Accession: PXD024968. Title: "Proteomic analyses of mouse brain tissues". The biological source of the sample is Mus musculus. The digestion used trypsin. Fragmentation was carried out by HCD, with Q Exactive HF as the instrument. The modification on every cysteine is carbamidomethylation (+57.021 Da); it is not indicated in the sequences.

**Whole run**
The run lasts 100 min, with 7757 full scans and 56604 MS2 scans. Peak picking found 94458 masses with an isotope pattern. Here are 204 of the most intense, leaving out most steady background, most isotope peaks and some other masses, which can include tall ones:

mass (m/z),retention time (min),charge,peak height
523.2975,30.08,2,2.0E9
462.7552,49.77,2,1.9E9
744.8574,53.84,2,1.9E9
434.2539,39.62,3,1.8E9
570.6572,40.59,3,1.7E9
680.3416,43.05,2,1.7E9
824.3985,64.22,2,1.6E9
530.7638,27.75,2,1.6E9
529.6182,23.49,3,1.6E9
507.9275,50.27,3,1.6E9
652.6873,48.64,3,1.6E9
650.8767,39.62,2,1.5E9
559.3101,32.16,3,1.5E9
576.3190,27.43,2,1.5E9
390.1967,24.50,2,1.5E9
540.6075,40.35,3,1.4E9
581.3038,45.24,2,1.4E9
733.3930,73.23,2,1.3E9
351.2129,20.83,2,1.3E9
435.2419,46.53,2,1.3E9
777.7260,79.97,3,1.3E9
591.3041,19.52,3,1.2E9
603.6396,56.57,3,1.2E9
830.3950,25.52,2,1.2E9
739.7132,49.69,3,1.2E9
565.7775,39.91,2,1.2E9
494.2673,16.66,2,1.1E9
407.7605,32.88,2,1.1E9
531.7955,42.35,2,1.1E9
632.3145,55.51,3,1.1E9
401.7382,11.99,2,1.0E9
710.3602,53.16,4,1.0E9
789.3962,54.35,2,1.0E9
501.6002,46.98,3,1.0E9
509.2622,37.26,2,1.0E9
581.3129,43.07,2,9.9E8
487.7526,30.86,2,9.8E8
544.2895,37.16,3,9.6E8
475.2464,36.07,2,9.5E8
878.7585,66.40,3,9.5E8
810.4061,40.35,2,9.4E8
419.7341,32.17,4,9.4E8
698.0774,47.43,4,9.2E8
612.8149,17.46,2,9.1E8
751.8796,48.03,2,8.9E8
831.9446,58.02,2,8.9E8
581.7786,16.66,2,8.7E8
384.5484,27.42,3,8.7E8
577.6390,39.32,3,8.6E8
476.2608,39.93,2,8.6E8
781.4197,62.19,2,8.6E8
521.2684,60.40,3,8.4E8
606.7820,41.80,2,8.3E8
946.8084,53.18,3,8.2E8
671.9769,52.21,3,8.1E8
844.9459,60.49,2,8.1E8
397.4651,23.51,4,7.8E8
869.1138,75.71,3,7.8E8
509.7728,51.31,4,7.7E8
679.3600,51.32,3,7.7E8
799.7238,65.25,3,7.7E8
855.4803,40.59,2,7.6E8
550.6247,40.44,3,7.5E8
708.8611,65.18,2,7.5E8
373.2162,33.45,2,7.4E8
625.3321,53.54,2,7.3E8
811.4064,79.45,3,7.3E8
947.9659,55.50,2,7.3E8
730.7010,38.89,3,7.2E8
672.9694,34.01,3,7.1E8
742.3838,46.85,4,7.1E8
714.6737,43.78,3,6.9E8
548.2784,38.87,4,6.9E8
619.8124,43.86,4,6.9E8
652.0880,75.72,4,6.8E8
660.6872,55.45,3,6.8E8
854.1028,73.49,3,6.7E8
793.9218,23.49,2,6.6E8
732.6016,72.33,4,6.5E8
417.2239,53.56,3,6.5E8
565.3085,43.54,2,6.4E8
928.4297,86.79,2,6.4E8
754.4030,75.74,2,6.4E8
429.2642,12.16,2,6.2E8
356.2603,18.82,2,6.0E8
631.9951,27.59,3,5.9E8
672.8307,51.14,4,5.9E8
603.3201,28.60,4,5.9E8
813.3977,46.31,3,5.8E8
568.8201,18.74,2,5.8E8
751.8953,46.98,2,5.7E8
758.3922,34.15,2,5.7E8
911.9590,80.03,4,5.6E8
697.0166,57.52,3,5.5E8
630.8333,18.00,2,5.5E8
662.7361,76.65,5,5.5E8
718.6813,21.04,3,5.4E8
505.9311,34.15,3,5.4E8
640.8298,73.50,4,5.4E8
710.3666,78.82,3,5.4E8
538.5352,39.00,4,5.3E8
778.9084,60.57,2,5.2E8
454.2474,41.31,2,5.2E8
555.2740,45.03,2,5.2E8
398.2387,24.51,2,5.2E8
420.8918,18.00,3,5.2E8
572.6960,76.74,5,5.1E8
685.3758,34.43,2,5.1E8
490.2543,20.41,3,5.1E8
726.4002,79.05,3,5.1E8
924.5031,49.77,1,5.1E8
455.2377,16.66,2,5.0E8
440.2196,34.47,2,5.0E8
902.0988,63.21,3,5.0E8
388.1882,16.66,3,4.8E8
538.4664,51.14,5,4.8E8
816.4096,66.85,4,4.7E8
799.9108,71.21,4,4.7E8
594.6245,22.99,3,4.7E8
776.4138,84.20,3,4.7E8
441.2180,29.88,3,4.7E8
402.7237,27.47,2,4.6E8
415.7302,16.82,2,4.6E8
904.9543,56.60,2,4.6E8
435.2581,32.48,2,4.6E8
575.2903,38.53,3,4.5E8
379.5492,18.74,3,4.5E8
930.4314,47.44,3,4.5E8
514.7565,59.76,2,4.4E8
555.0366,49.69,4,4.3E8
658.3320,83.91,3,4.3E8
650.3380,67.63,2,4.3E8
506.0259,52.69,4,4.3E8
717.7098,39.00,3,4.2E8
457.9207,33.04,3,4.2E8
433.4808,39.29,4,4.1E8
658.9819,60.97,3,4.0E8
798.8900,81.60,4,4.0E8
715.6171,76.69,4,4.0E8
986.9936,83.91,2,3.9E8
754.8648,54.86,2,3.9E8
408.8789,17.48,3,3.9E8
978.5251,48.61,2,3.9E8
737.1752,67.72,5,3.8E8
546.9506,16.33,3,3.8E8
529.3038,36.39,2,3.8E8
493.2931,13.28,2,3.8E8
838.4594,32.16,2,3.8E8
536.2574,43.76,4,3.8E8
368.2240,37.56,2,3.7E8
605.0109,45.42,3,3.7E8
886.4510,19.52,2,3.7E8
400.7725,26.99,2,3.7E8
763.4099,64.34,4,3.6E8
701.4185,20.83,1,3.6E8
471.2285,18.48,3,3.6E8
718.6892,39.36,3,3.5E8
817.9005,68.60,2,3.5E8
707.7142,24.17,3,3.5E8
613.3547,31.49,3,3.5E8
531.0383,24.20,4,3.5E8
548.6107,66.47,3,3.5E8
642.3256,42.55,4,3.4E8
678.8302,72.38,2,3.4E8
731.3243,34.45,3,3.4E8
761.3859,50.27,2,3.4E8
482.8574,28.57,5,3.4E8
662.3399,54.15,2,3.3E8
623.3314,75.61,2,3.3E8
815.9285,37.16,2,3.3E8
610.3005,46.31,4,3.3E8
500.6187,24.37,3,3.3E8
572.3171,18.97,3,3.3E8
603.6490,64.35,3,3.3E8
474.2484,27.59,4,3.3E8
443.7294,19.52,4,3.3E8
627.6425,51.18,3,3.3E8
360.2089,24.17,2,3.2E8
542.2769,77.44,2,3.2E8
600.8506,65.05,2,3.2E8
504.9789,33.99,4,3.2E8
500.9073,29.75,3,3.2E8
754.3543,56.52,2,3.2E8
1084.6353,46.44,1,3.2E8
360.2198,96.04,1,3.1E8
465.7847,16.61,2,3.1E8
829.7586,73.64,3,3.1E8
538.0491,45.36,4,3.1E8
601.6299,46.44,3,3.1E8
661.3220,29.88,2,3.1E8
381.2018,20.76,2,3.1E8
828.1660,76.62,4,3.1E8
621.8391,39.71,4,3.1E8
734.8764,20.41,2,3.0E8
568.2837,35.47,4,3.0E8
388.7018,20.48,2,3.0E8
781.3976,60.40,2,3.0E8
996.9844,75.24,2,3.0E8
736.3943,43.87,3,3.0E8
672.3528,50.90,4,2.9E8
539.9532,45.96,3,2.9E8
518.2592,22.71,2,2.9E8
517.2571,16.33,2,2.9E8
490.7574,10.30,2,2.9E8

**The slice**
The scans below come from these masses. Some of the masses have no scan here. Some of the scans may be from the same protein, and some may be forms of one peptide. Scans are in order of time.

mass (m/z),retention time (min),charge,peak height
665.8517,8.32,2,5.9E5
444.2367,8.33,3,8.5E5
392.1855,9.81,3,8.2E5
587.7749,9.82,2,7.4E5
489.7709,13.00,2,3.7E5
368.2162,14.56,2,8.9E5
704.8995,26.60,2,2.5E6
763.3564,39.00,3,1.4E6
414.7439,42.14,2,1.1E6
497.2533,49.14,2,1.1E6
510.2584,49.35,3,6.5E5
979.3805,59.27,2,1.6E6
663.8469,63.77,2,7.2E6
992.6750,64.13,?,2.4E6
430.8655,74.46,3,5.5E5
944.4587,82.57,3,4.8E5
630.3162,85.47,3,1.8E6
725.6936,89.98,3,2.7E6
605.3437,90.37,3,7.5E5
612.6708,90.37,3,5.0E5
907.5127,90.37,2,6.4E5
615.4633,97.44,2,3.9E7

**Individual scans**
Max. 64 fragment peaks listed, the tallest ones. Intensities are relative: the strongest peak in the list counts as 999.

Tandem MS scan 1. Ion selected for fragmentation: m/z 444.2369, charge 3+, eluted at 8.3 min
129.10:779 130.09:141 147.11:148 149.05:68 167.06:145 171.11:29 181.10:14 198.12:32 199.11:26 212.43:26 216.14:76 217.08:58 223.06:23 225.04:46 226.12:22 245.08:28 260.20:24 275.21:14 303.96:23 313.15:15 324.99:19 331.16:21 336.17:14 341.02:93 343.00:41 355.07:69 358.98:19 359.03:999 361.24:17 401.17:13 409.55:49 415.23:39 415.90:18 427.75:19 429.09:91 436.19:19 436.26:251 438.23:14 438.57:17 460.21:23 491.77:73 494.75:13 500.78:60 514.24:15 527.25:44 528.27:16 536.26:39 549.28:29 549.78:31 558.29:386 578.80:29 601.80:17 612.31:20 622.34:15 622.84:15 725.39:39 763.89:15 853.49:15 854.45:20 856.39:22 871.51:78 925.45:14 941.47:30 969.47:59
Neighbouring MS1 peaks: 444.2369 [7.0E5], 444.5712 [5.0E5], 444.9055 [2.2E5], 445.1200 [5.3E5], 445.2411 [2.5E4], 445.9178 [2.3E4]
Ions assigned: y1 at 147.11, y2 at 260.20, y3 at 361.24, y7 at 871.51, y7^2+ at 436.26, y8^2+ at 500.78, y9^2+ at 558.29, y10^2+ at 622.34, y10^3+ at 415.23, b2 at 216.14, b3 at 331.16, b4 at 460.21, b9^2+ at 536.26, y1-H2O at 129.10, y1-NH3 at 130.09, y7-H2O at 853.49, y7-NH3^2+ at 427.75, y8-H2O^2+ at 491.77, y9-H2O^2+ at 549.28, y9-NH3^2+ at 549.78, b2-H2O at 198.12, b2-NH3 at 199.11, b3-H2O at 313.15, b9-H2O^2+ at 527.25, parent-NH3^3+ at 438.57, int. PQRETL at 725.39
Shortlist:
1) SKDEPQRETLK - firm, 99%
Source protein: CD9 antigen (Cd9, P40240)

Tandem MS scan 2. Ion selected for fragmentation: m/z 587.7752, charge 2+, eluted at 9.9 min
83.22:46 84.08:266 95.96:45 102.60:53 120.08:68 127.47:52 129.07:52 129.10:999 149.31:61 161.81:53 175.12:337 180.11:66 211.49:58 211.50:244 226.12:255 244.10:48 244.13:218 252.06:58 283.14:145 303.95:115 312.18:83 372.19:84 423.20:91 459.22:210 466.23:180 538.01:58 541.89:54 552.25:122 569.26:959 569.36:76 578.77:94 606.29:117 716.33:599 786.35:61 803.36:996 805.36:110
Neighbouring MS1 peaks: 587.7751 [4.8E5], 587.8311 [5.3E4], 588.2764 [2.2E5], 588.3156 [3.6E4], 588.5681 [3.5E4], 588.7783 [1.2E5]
Ions assigned: y1 at 175.12, y2 at 312.18, y4 at 569.26, y5 at 716.33, y6 at 803.36, y7^2+ at 466.23, b2 at 129.07, b3 at 244.10, b4 at 372.19, b5 at 459.22, b6 at 606.29, parent-H2O^2+ at 578.77, int. DK at 244.13, imm(K-NH3) at 84.08, imm(F) at 120.08
Shortlist:
1) AGDKSFPCHR - firm, 99%
Source protein: Kelch-like protein 41 (Klhl41, A2AUC9)

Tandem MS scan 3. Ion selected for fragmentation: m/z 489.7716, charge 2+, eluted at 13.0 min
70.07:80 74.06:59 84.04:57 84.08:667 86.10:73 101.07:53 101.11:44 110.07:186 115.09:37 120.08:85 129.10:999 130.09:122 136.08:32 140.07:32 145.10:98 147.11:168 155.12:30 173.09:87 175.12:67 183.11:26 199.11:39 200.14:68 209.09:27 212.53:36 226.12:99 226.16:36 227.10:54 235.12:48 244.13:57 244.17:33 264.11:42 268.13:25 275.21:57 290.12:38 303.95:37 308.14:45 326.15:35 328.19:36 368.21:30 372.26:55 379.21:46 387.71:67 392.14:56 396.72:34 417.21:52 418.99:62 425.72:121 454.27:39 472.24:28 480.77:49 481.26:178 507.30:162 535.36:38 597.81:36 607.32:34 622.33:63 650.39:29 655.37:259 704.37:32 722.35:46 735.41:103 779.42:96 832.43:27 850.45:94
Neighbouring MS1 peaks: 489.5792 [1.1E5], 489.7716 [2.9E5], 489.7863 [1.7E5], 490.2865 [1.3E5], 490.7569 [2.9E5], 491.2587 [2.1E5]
Ions assigned: y1 at 147.11, y4 at 507.30, y5 at 622.33, y6 at 735.41, y6^2+ at 368.21, y7 at 850.45, y7^2+ at 425.72, b2 at 244.13, b4 at 472.24, b7 at 832.43, y1-H2O at 129.10, y1-NH3 at 130.09, y7-NH3^2+ at 417.21, b2-H2O at 226.12, b2-NH3 at 227.10, a1 at 101.11, parent-H2O^2+ at 480.77, parent-NH3^2+ at 481.26, imm(K-NH3) at 84.08, imm(L/I) at 86.10, imm(F) at 120.08
Shortlist:
1) KDLDGFRK - firm, 99%
Source protein: UTP--glucose-1-phosphate uridylyltransferase (Ugp2, Q91ZJ5)

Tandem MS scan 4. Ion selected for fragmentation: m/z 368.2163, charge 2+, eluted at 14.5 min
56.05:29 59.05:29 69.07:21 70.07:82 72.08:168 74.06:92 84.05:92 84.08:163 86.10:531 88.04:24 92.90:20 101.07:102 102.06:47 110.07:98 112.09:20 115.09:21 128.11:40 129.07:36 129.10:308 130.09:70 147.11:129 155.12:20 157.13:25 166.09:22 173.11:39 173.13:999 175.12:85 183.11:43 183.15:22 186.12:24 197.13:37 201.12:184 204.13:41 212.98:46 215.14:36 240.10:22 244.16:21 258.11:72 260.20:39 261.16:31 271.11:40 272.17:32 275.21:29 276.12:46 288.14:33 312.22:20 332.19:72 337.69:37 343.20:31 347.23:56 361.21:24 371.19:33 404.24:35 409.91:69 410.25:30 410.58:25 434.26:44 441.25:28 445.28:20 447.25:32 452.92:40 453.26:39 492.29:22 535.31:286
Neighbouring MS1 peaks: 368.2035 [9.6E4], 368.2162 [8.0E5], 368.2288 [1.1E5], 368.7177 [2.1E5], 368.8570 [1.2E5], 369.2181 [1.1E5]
Ions assigned: y1 at 147.11, y2 at 260.20, y3 at 347.23, y4 at 434.26, y5 at 535.31, b2 at 201.12, y1-H2O at 129.10, y1-NH3 at 130.09, b2-H2O at 183.11, b4-H2O at 371.19, a1 at 74.06, a2 at 173.13, int. TSS-H2O at 258.11, int. TSS at 276.12, imm(V) at 72.08, imm(K-NH3) at 84.08, imm(L/I) at 86.10
Shortlist:
1) TVTSSLK - firm, 99%
Source protein: EH domain-containing protein 2 (Ehd2, Q8BH64)

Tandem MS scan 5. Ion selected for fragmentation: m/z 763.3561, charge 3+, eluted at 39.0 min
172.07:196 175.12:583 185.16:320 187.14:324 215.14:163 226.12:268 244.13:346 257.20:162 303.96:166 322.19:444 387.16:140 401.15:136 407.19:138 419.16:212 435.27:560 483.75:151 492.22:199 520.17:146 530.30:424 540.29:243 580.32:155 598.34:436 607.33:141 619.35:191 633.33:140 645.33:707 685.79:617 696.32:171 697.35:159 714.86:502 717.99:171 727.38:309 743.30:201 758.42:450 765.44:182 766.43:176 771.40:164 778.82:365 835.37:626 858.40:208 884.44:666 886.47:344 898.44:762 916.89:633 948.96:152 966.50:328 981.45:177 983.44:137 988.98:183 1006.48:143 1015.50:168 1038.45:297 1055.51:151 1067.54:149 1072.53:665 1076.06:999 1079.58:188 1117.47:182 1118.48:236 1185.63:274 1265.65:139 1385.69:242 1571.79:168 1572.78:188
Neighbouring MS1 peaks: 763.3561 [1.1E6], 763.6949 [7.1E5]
Ions assigned: y1 at 175.12, y4 at 607.33, y7 at 983.44, y7^2+ at 492.22, y12^2+ at 685.79, y13^2+ at 743.30, y14^2+ at 778.82, y15^2+ at 835.37, y16^2+ at 916.89, y18^2+ at 1038.45, b5 at 619.35, b10-NH3 at 1015.50, a2 at 185.16, int. DKY at 407.19
Shortlist:
1) VIDKYLADGGSADTCDEFRR - good, 90%
Source protein: Ankyrin repeat domain-containing protein 2 (Ankrd2, Q9WV06)

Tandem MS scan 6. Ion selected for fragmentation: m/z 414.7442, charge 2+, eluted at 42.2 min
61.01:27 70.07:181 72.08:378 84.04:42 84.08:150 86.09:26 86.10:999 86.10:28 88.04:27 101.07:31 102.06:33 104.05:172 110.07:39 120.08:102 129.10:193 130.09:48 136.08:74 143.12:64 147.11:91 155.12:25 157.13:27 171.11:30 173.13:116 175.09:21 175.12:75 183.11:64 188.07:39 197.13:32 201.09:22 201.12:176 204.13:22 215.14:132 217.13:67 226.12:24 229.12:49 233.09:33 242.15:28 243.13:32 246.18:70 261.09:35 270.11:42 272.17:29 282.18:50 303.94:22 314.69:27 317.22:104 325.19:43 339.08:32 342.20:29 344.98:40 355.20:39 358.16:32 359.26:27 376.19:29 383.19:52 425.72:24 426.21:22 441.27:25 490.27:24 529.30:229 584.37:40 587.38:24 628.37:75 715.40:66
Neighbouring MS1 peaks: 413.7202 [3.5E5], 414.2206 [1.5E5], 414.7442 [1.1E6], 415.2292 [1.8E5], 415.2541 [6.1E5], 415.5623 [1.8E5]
Ions assigned: y1 at 147.11, y3 at 317.22, y5 at 529.30, y6 at 628.37, y6^2+ at 314.69, y7 at 715.40, b2 at 201.12, y1-H2O at 129.10, y1-NH3 at 130.09, b2-H2O at 183.11, b3-H2O at 282.18, a2 at 173.13, int. GL-CO at 143.12, int. GL at 171.11, int. VP at 197.13, int. PDG at 270.11, int. PDGL at 383.19, imm(P) at 70.07, imm(V) at 72.08, imm(K-NH3) at 84.08, imm(L/I) at 86.10, imm(D) at 88.04
Shortlist:
1) LSVPDGLK - firm, 99%
Source protein: Band 3 anion transport protein (Slc4a1, P04919)

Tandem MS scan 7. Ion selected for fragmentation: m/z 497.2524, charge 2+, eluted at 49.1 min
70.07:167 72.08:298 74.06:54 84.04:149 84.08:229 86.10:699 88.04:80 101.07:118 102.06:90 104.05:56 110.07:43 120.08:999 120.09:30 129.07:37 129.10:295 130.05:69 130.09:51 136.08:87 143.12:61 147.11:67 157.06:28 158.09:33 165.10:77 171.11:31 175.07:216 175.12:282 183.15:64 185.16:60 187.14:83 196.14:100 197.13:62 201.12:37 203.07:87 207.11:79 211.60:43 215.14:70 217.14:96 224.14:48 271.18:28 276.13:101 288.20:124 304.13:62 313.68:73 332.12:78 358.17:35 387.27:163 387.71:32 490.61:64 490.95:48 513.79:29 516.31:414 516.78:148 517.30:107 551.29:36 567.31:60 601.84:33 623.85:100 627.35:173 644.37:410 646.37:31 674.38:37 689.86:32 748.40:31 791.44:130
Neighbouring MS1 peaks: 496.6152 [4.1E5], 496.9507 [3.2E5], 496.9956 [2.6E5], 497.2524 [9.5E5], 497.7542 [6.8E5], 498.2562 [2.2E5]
Ions assigned: y1 at 175.12, y2 at 288.20, y3 at 387.27, y4 at 516.31, y5 at 644.37, y6 at 791.44, b2 at 203.07, y1-NH3 at 158.09, y2-NH3 at 271.18, y5-NH3 at 627.35, y5-H2O^2+ at 313.68, y6-NH3^2+ at 387.71, b3-H2O at 332.12, a1 at 88.04, a2 at 175.07, int. FQ at 276.13, imm(V) at 72.08, imm(E-H2O) at 84.04, imm(L/I) at 86.10, imm(Q) at 101.07, imm(E) at 102.06, imm(F) at 120.08
Shortlist:
1) DSFQEVLR - firm, 99%
Source protein: Collagen alpha-3(VI) chain (Col6a3, E9PWQ3)

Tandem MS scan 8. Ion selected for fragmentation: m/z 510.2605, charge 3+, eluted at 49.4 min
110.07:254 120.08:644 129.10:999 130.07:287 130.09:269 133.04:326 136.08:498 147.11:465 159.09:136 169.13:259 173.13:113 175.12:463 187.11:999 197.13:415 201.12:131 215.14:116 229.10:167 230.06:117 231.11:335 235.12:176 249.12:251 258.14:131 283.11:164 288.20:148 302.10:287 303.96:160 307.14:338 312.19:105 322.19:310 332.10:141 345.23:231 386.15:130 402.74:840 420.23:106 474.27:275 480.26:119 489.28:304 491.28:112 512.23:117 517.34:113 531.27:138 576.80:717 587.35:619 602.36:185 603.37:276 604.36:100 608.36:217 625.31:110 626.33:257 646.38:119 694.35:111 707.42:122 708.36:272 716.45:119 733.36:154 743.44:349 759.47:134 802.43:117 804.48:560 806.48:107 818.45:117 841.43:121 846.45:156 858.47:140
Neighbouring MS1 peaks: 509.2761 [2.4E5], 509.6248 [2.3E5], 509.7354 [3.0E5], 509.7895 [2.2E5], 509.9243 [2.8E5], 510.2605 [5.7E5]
Ions assigned: y1 at 147.11, y2 at 307.14, y3 at 420.23, y9^2+ at 576.80, y10^2+ at 626.33, y1-H2O at 129.10, y1-NH3 at 130.09, a2 at 249.12, imm(F) at 120.08, imm(C(cam)) at 133.04
Shortlist:
1) EFVSDRFVQICK via the M+1 peak - good, 85%
Source protein: Kelch-like protein 41 (Klhl41, A2AUC9)

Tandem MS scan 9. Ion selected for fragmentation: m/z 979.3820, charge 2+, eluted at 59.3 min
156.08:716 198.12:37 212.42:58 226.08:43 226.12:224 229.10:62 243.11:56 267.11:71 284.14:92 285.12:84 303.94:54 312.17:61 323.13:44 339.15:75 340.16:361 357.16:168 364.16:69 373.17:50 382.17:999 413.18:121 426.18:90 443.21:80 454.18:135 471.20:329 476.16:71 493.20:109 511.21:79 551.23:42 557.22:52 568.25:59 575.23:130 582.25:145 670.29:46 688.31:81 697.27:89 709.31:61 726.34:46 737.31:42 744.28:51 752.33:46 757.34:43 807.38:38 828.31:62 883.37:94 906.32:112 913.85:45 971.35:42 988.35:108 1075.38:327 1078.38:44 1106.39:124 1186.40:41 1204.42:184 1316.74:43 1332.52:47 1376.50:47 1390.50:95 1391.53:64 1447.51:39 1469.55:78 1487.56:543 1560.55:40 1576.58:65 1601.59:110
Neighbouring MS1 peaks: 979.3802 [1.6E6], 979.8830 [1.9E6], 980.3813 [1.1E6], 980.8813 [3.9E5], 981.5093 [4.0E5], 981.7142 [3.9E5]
Ions assigned: y1 at 156.08, y2 at 285.12, y3 at 382.17, y4 at 511.21, y5 at 582.25, y6 at 697.27, y7 at 828.31, y8 at 988.35, y9 at 1075.38, y10 at 1204.42, y11 at 1390.50, y12 at 1487.56, y12^2+ at 744.28, y13 at 1601.59, y15^2+ at 913.85, b2 at 229.10, b3 at 357.16, b4 at 471.20, b5 at 568.25, b7 at 883.37, b11 at 1376.50, b13 at 1576.58, y2-H2O at 267.11, y3-H2O at 364.16, y4-H2O at 493.20, y10-H2O at 1186.40, y12-H2O at 1469.55, b3-H2O at 339.15, b4-NH3 at 454.18, b5-NH3 at 551.23, b6-NH3 at 737.31, a4 at 443.21, int. PQ-CO at 198.12, int. PQ at 226.12, int. QN at 243.11, int. PW at 284.14, int. PQN at 340.16, int. PWE at 413.18, int. PQNPWE at 752.33
Shortlist:
1) MPQNPWESCMDAEPEH - firm, 99%
Source protein: Voltage-dependent calcium channel gamma-1 subunit (Cacng1, O70578)

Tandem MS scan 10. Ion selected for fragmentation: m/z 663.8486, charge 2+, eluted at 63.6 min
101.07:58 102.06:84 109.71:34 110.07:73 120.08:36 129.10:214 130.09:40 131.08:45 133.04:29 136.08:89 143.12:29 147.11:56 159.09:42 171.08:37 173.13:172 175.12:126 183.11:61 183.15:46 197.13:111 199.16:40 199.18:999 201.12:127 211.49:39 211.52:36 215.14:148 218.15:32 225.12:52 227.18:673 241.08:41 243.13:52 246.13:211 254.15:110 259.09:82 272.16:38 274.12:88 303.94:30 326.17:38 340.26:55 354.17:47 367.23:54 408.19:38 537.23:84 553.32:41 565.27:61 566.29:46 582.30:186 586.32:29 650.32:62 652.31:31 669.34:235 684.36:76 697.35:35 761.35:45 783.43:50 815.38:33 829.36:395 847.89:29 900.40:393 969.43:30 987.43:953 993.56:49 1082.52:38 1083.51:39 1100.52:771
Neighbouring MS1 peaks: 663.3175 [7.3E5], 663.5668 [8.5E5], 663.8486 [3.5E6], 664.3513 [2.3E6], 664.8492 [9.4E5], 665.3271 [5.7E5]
Ions assigned: y1 at 175.12, y4 at 582.30, y5 at 669.34, y6 at 829.36, y7 at 900.40, y8 at 987.43, y9 at 1100.52, b2 at 227.18, b3 at 340.26, y4-NH3 at 565.27, y5-NH3 at 652.31, y5-H2O^2+ at 326.17, y8-H2O at 969.43, y9-H2O at 1082.52, a2 at 199.18, int. LS-CO at 173.13, int. LS-H2O at 183.11, int. LS at 201.12, int. LSA-H2O at 254.15, int. LSA at 272.16, int. PYF at 408.19, imm(F) at 120.08, imm(C(cam)) at 133.04, imm(Y) at 136.08
Shortlist:
1) LILSACSPYFR - firm, 99%
Source protein: Kelch-like protein 41 (Klhl41, A2AUC9)

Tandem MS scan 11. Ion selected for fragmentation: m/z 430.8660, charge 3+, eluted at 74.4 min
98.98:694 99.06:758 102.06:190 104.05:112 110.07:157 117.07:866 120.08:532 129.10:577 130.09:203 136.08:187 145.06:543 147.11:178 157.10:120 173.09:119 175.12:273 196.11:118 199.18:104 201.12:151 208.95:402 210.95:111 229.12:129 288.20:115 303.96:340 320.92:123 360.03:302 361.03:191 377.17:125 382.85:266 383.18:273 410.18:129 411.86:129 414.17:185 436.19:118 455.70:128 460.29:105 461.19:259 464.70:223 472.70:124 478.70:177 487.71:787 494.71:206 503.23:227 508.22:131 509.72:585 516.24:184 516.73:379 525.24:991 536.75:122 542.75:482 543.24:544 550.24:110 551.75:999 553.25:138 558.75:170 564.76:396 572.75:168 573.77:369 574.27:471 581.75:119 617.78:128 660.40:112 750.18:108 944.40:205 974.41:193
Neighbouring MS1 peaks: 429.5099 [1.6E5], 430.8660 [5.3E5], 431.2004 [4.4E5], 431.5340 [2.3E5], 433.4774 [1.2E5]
Ions assigned: y1 at 175.12, y3 at 436.19, y4 at 550.24, y7 at 974.41, y7^2+ at 487.71, y9^2+ at 581.75, b9^2+ at 558.75, y6-H2O^2+ at 410.18, y7-H2O^2+ at 478.70, y9-H2O^2+ at 572.75, imm(M) at 104.05, imm(H) at 110.07
Shortlist:
1) KGMHWTNTCR - good, 90%
Source protein: Gag polyprotein (a, A0A510NUK5)

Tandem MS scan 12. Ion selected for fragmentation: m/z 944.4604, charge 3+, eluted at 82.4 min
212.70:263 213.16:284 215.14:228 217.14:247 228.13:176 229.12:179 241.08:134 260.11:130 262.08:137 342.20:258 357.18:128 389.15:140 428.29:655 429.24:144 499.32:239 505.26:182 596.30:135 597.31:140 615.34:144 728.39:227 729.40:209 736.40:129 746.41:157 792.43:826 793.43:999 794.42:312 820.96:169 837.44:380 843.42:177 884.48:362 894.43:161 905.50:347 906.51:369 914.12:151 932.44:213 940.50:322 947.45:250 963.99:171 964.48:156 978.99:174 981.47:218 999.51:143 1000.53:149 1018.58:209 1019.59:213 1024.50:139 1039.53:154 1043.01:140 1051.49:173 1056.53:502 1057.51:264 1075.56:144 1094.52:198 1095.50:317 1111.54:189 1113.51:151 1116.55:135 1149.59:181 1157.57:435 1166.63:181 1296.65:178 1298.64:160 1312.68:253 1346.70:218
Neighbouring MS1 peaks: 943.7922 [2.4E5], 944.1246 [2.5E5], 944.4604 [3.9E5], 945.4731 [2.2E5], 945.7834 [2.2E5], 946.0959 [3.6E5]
Ions assigned: -
Shortlist: unassigned

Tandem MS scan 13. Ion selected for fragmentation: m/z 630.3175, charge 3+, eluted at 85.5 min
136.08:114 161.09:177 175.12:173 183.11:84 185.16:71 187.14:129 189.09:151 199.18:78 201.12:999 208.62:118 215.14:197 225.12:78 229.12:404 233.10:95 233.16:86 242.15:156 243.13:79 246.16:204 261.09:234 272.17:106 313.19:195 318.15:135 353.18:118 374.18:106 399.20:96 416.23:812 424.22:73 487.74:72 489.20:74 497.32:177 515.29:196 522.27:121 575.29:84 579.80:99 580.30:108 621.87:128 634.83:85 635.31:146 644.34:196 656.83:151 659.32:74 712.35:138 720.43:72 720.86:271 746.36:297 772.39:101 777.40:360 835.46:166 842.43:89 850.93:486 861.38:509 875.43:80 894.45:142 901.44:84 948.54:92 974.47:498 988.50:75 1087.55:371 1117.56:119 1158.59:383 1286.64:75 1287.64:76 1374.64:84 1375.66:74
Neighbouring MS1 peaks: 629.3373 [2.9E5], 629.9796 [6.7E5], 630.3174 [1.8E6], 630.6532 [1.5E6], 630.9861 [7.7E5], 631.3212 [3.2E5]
Ions assigned: -
Shortlist: no confident match

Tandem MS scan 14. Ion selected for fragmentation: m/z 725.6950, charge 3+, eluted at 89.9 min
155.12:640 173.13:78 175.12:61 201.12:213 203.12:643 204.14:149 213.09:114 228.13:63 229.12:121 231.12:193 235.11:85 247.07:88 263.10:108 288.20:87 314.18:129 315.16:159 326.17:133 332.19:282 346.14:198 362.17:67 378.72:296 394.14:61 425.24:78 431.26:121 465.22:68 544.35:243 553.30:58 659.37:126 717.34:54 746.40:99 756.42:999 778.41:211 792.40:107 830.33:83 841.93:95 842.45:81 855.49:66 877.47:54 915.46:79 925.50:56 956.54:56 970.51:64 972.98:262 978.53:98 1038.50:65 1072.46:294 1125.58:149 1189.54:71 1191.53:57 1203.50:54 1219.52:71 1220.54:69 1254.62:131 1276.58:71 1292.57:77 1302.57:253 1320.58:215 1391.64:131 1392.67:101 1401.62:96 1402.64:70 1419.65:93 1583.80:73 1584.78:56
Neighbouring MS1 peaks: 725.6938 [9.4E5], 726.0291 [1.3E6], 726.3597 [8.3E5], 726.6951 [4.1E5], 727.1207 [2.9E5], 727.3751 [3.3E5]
Ions assigned: -
Shortlist: unidentified

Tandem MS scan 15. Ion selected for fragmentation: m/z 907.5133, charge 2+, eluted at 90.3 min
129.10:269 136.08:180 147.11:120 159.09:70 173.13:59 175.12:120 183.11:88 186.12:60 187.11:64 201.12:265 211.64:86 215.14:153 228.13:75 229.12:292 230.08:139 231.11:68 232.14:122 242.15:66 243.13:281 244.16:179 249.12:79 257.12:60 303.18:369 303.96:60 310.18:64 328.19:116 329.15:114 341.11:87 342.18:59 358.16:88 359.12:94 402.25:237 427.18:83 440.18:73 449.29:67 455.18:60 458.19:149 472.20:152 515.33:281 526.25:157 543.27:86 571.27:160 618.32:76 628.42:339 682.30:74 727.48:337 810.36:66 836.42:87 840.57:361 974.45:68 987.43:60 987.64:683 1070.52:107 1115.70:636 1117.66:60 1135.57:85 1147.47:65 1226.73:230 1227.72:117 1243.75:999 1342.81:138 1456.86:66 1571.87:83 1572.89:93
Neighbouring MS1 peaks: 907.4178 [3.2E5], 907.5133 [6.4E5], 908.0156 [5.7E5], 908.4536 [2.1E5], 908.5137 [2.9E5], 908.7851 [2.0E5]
Ions assigned: y1 at 175.12, y2 at 232.14, y3 at 303.18, y4 at 402.25, y5 at 515.33, y6 at 628.42, y7 at 727.48, y8 at 840.57, y9 at 987.64, y10 at 1115.70, y11 at 1243.75, y12 at 1342.81, y13 at 1456.86, b2 at 243.13, b3 at 358.16, b4 at 472.20, b5 at 571.27, b8 at 974.45, y11-NH3 at 1226.73, b4-NH3 at 455.18, b6-NH3 at 682.30, b7-NH3 at 810.36, b9-NH3 at 1070.52, a2 at 215.14, a5 at 543.27, int. VQ at 228.13, int. DN at 230.08, int. QQ at 257.12, int. DNV at 329.15, int. EDN-H2O at 341.11, int. NVQ at 342.18, int. EDN at 359.12, int. EDNV at 458.19
Shortlist:
1) IEDNVQQFLVLLVAGR - firm, 99%
Source protein: Collagen alpha-3(VI) chain (Col6a3, E9PWQ3)

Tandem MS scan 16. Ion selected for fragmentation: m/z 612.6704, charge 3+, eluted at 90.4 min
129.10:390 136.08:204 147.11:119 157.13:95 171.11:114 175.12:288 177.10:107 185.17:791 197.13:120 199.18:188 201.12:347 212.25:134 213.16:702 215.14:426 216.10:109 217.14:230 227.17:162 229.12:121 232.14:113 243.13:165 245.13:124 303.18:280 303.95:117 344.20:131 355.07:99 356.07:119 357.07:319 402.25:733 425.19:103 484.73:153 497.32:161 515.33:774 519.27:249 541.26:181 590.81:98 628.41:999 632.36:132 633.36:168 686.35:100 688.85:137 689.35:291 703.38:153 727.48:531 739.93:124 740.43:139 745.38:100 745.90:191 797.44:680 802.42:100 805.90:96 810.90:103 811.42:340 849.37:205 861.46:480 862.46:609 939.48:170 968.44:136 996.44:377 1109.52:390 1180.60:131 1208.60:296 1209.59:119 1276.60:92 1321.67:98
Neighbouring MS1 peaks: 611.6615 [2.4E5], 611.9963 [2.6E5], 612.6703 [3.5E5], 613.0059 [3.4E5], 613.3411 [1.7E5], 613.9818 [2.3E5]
Ions assigned: -
Shortlist: none found

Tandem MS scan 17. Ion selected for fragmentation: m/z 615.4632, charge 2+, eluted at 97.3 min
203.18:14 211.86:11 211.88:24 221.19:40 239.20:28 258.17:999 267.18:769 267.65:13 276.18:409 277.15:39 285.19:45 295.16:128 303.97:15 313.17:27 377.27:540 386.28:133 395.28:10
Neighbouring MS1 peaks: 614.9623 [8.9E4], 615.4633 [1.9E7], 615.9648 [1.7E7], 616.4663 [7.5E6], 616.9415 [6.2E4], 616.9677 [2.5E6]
Ions assigned: -
Shortlist: none found

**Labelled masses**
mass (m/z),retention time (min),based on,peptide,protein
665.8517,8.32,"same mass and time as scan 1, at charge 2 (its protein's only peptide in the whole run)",SKDEPQRETLK,Cd9 (rests on one peptide)
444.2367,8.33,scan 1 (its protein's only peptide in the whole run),SKDEPQRETLK,Cd9 (rests on one peptide)
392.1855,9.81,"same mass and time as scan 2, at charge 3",AGDKSFPCHR,Klhl41
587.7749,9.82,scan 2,AGDKSFPCHR,Klhl41
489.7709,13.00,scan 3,KDLDGFRK,Ugp2
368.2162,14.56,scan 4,TVTSSLK,Ehd2
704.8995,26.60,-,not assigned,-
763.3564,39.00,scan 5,VIDKYLADGGSADTCDEFRR,Ankrd2
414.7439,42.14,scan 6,LSVPDGLK,Slc4a1
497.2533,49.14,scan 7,DSFQEVLR,Col6a3
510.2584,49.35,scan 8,EFVSDRFVQICK via the M+1 peak,Klhl41
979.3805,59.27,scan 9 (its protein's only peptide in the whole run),MPQNPWESCMDAEPEH,Cacng1 (rests on one peptide)
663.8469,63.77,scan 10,LILSACSPYFR,Klhl41
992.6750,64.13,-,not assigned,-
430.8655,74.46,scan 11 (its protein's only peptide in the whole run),KGMHWTNTCR,a (rests on one peptide)
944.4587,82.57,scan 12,not assigned,-
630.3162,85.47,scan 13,not assigned,-
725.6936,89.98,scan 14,not assigned,-
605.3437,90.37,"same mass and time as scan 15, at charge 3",IEDNVQQFLVLLVAGR,Col6a3
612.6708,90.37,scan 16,not assigned,-
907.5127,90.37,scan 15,IEDNVQQFLVLLVAGR,Col6a3
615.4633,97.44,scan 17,not assigned,-

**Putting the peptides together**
- Scans 2, 8 and 10: 3 peptides of Kelch-like protein 41 (Klhl41, A2AUC9). These scans cover residues 39-59 and 156-167 of its 606 residues.
- Scans 7 and 15: 2 peptides of Collagen alpha-3(VI) chain (Col6a3, E9PWQ3). These scans cover residues 935-950 and 1650-1657 of its 3284 residues.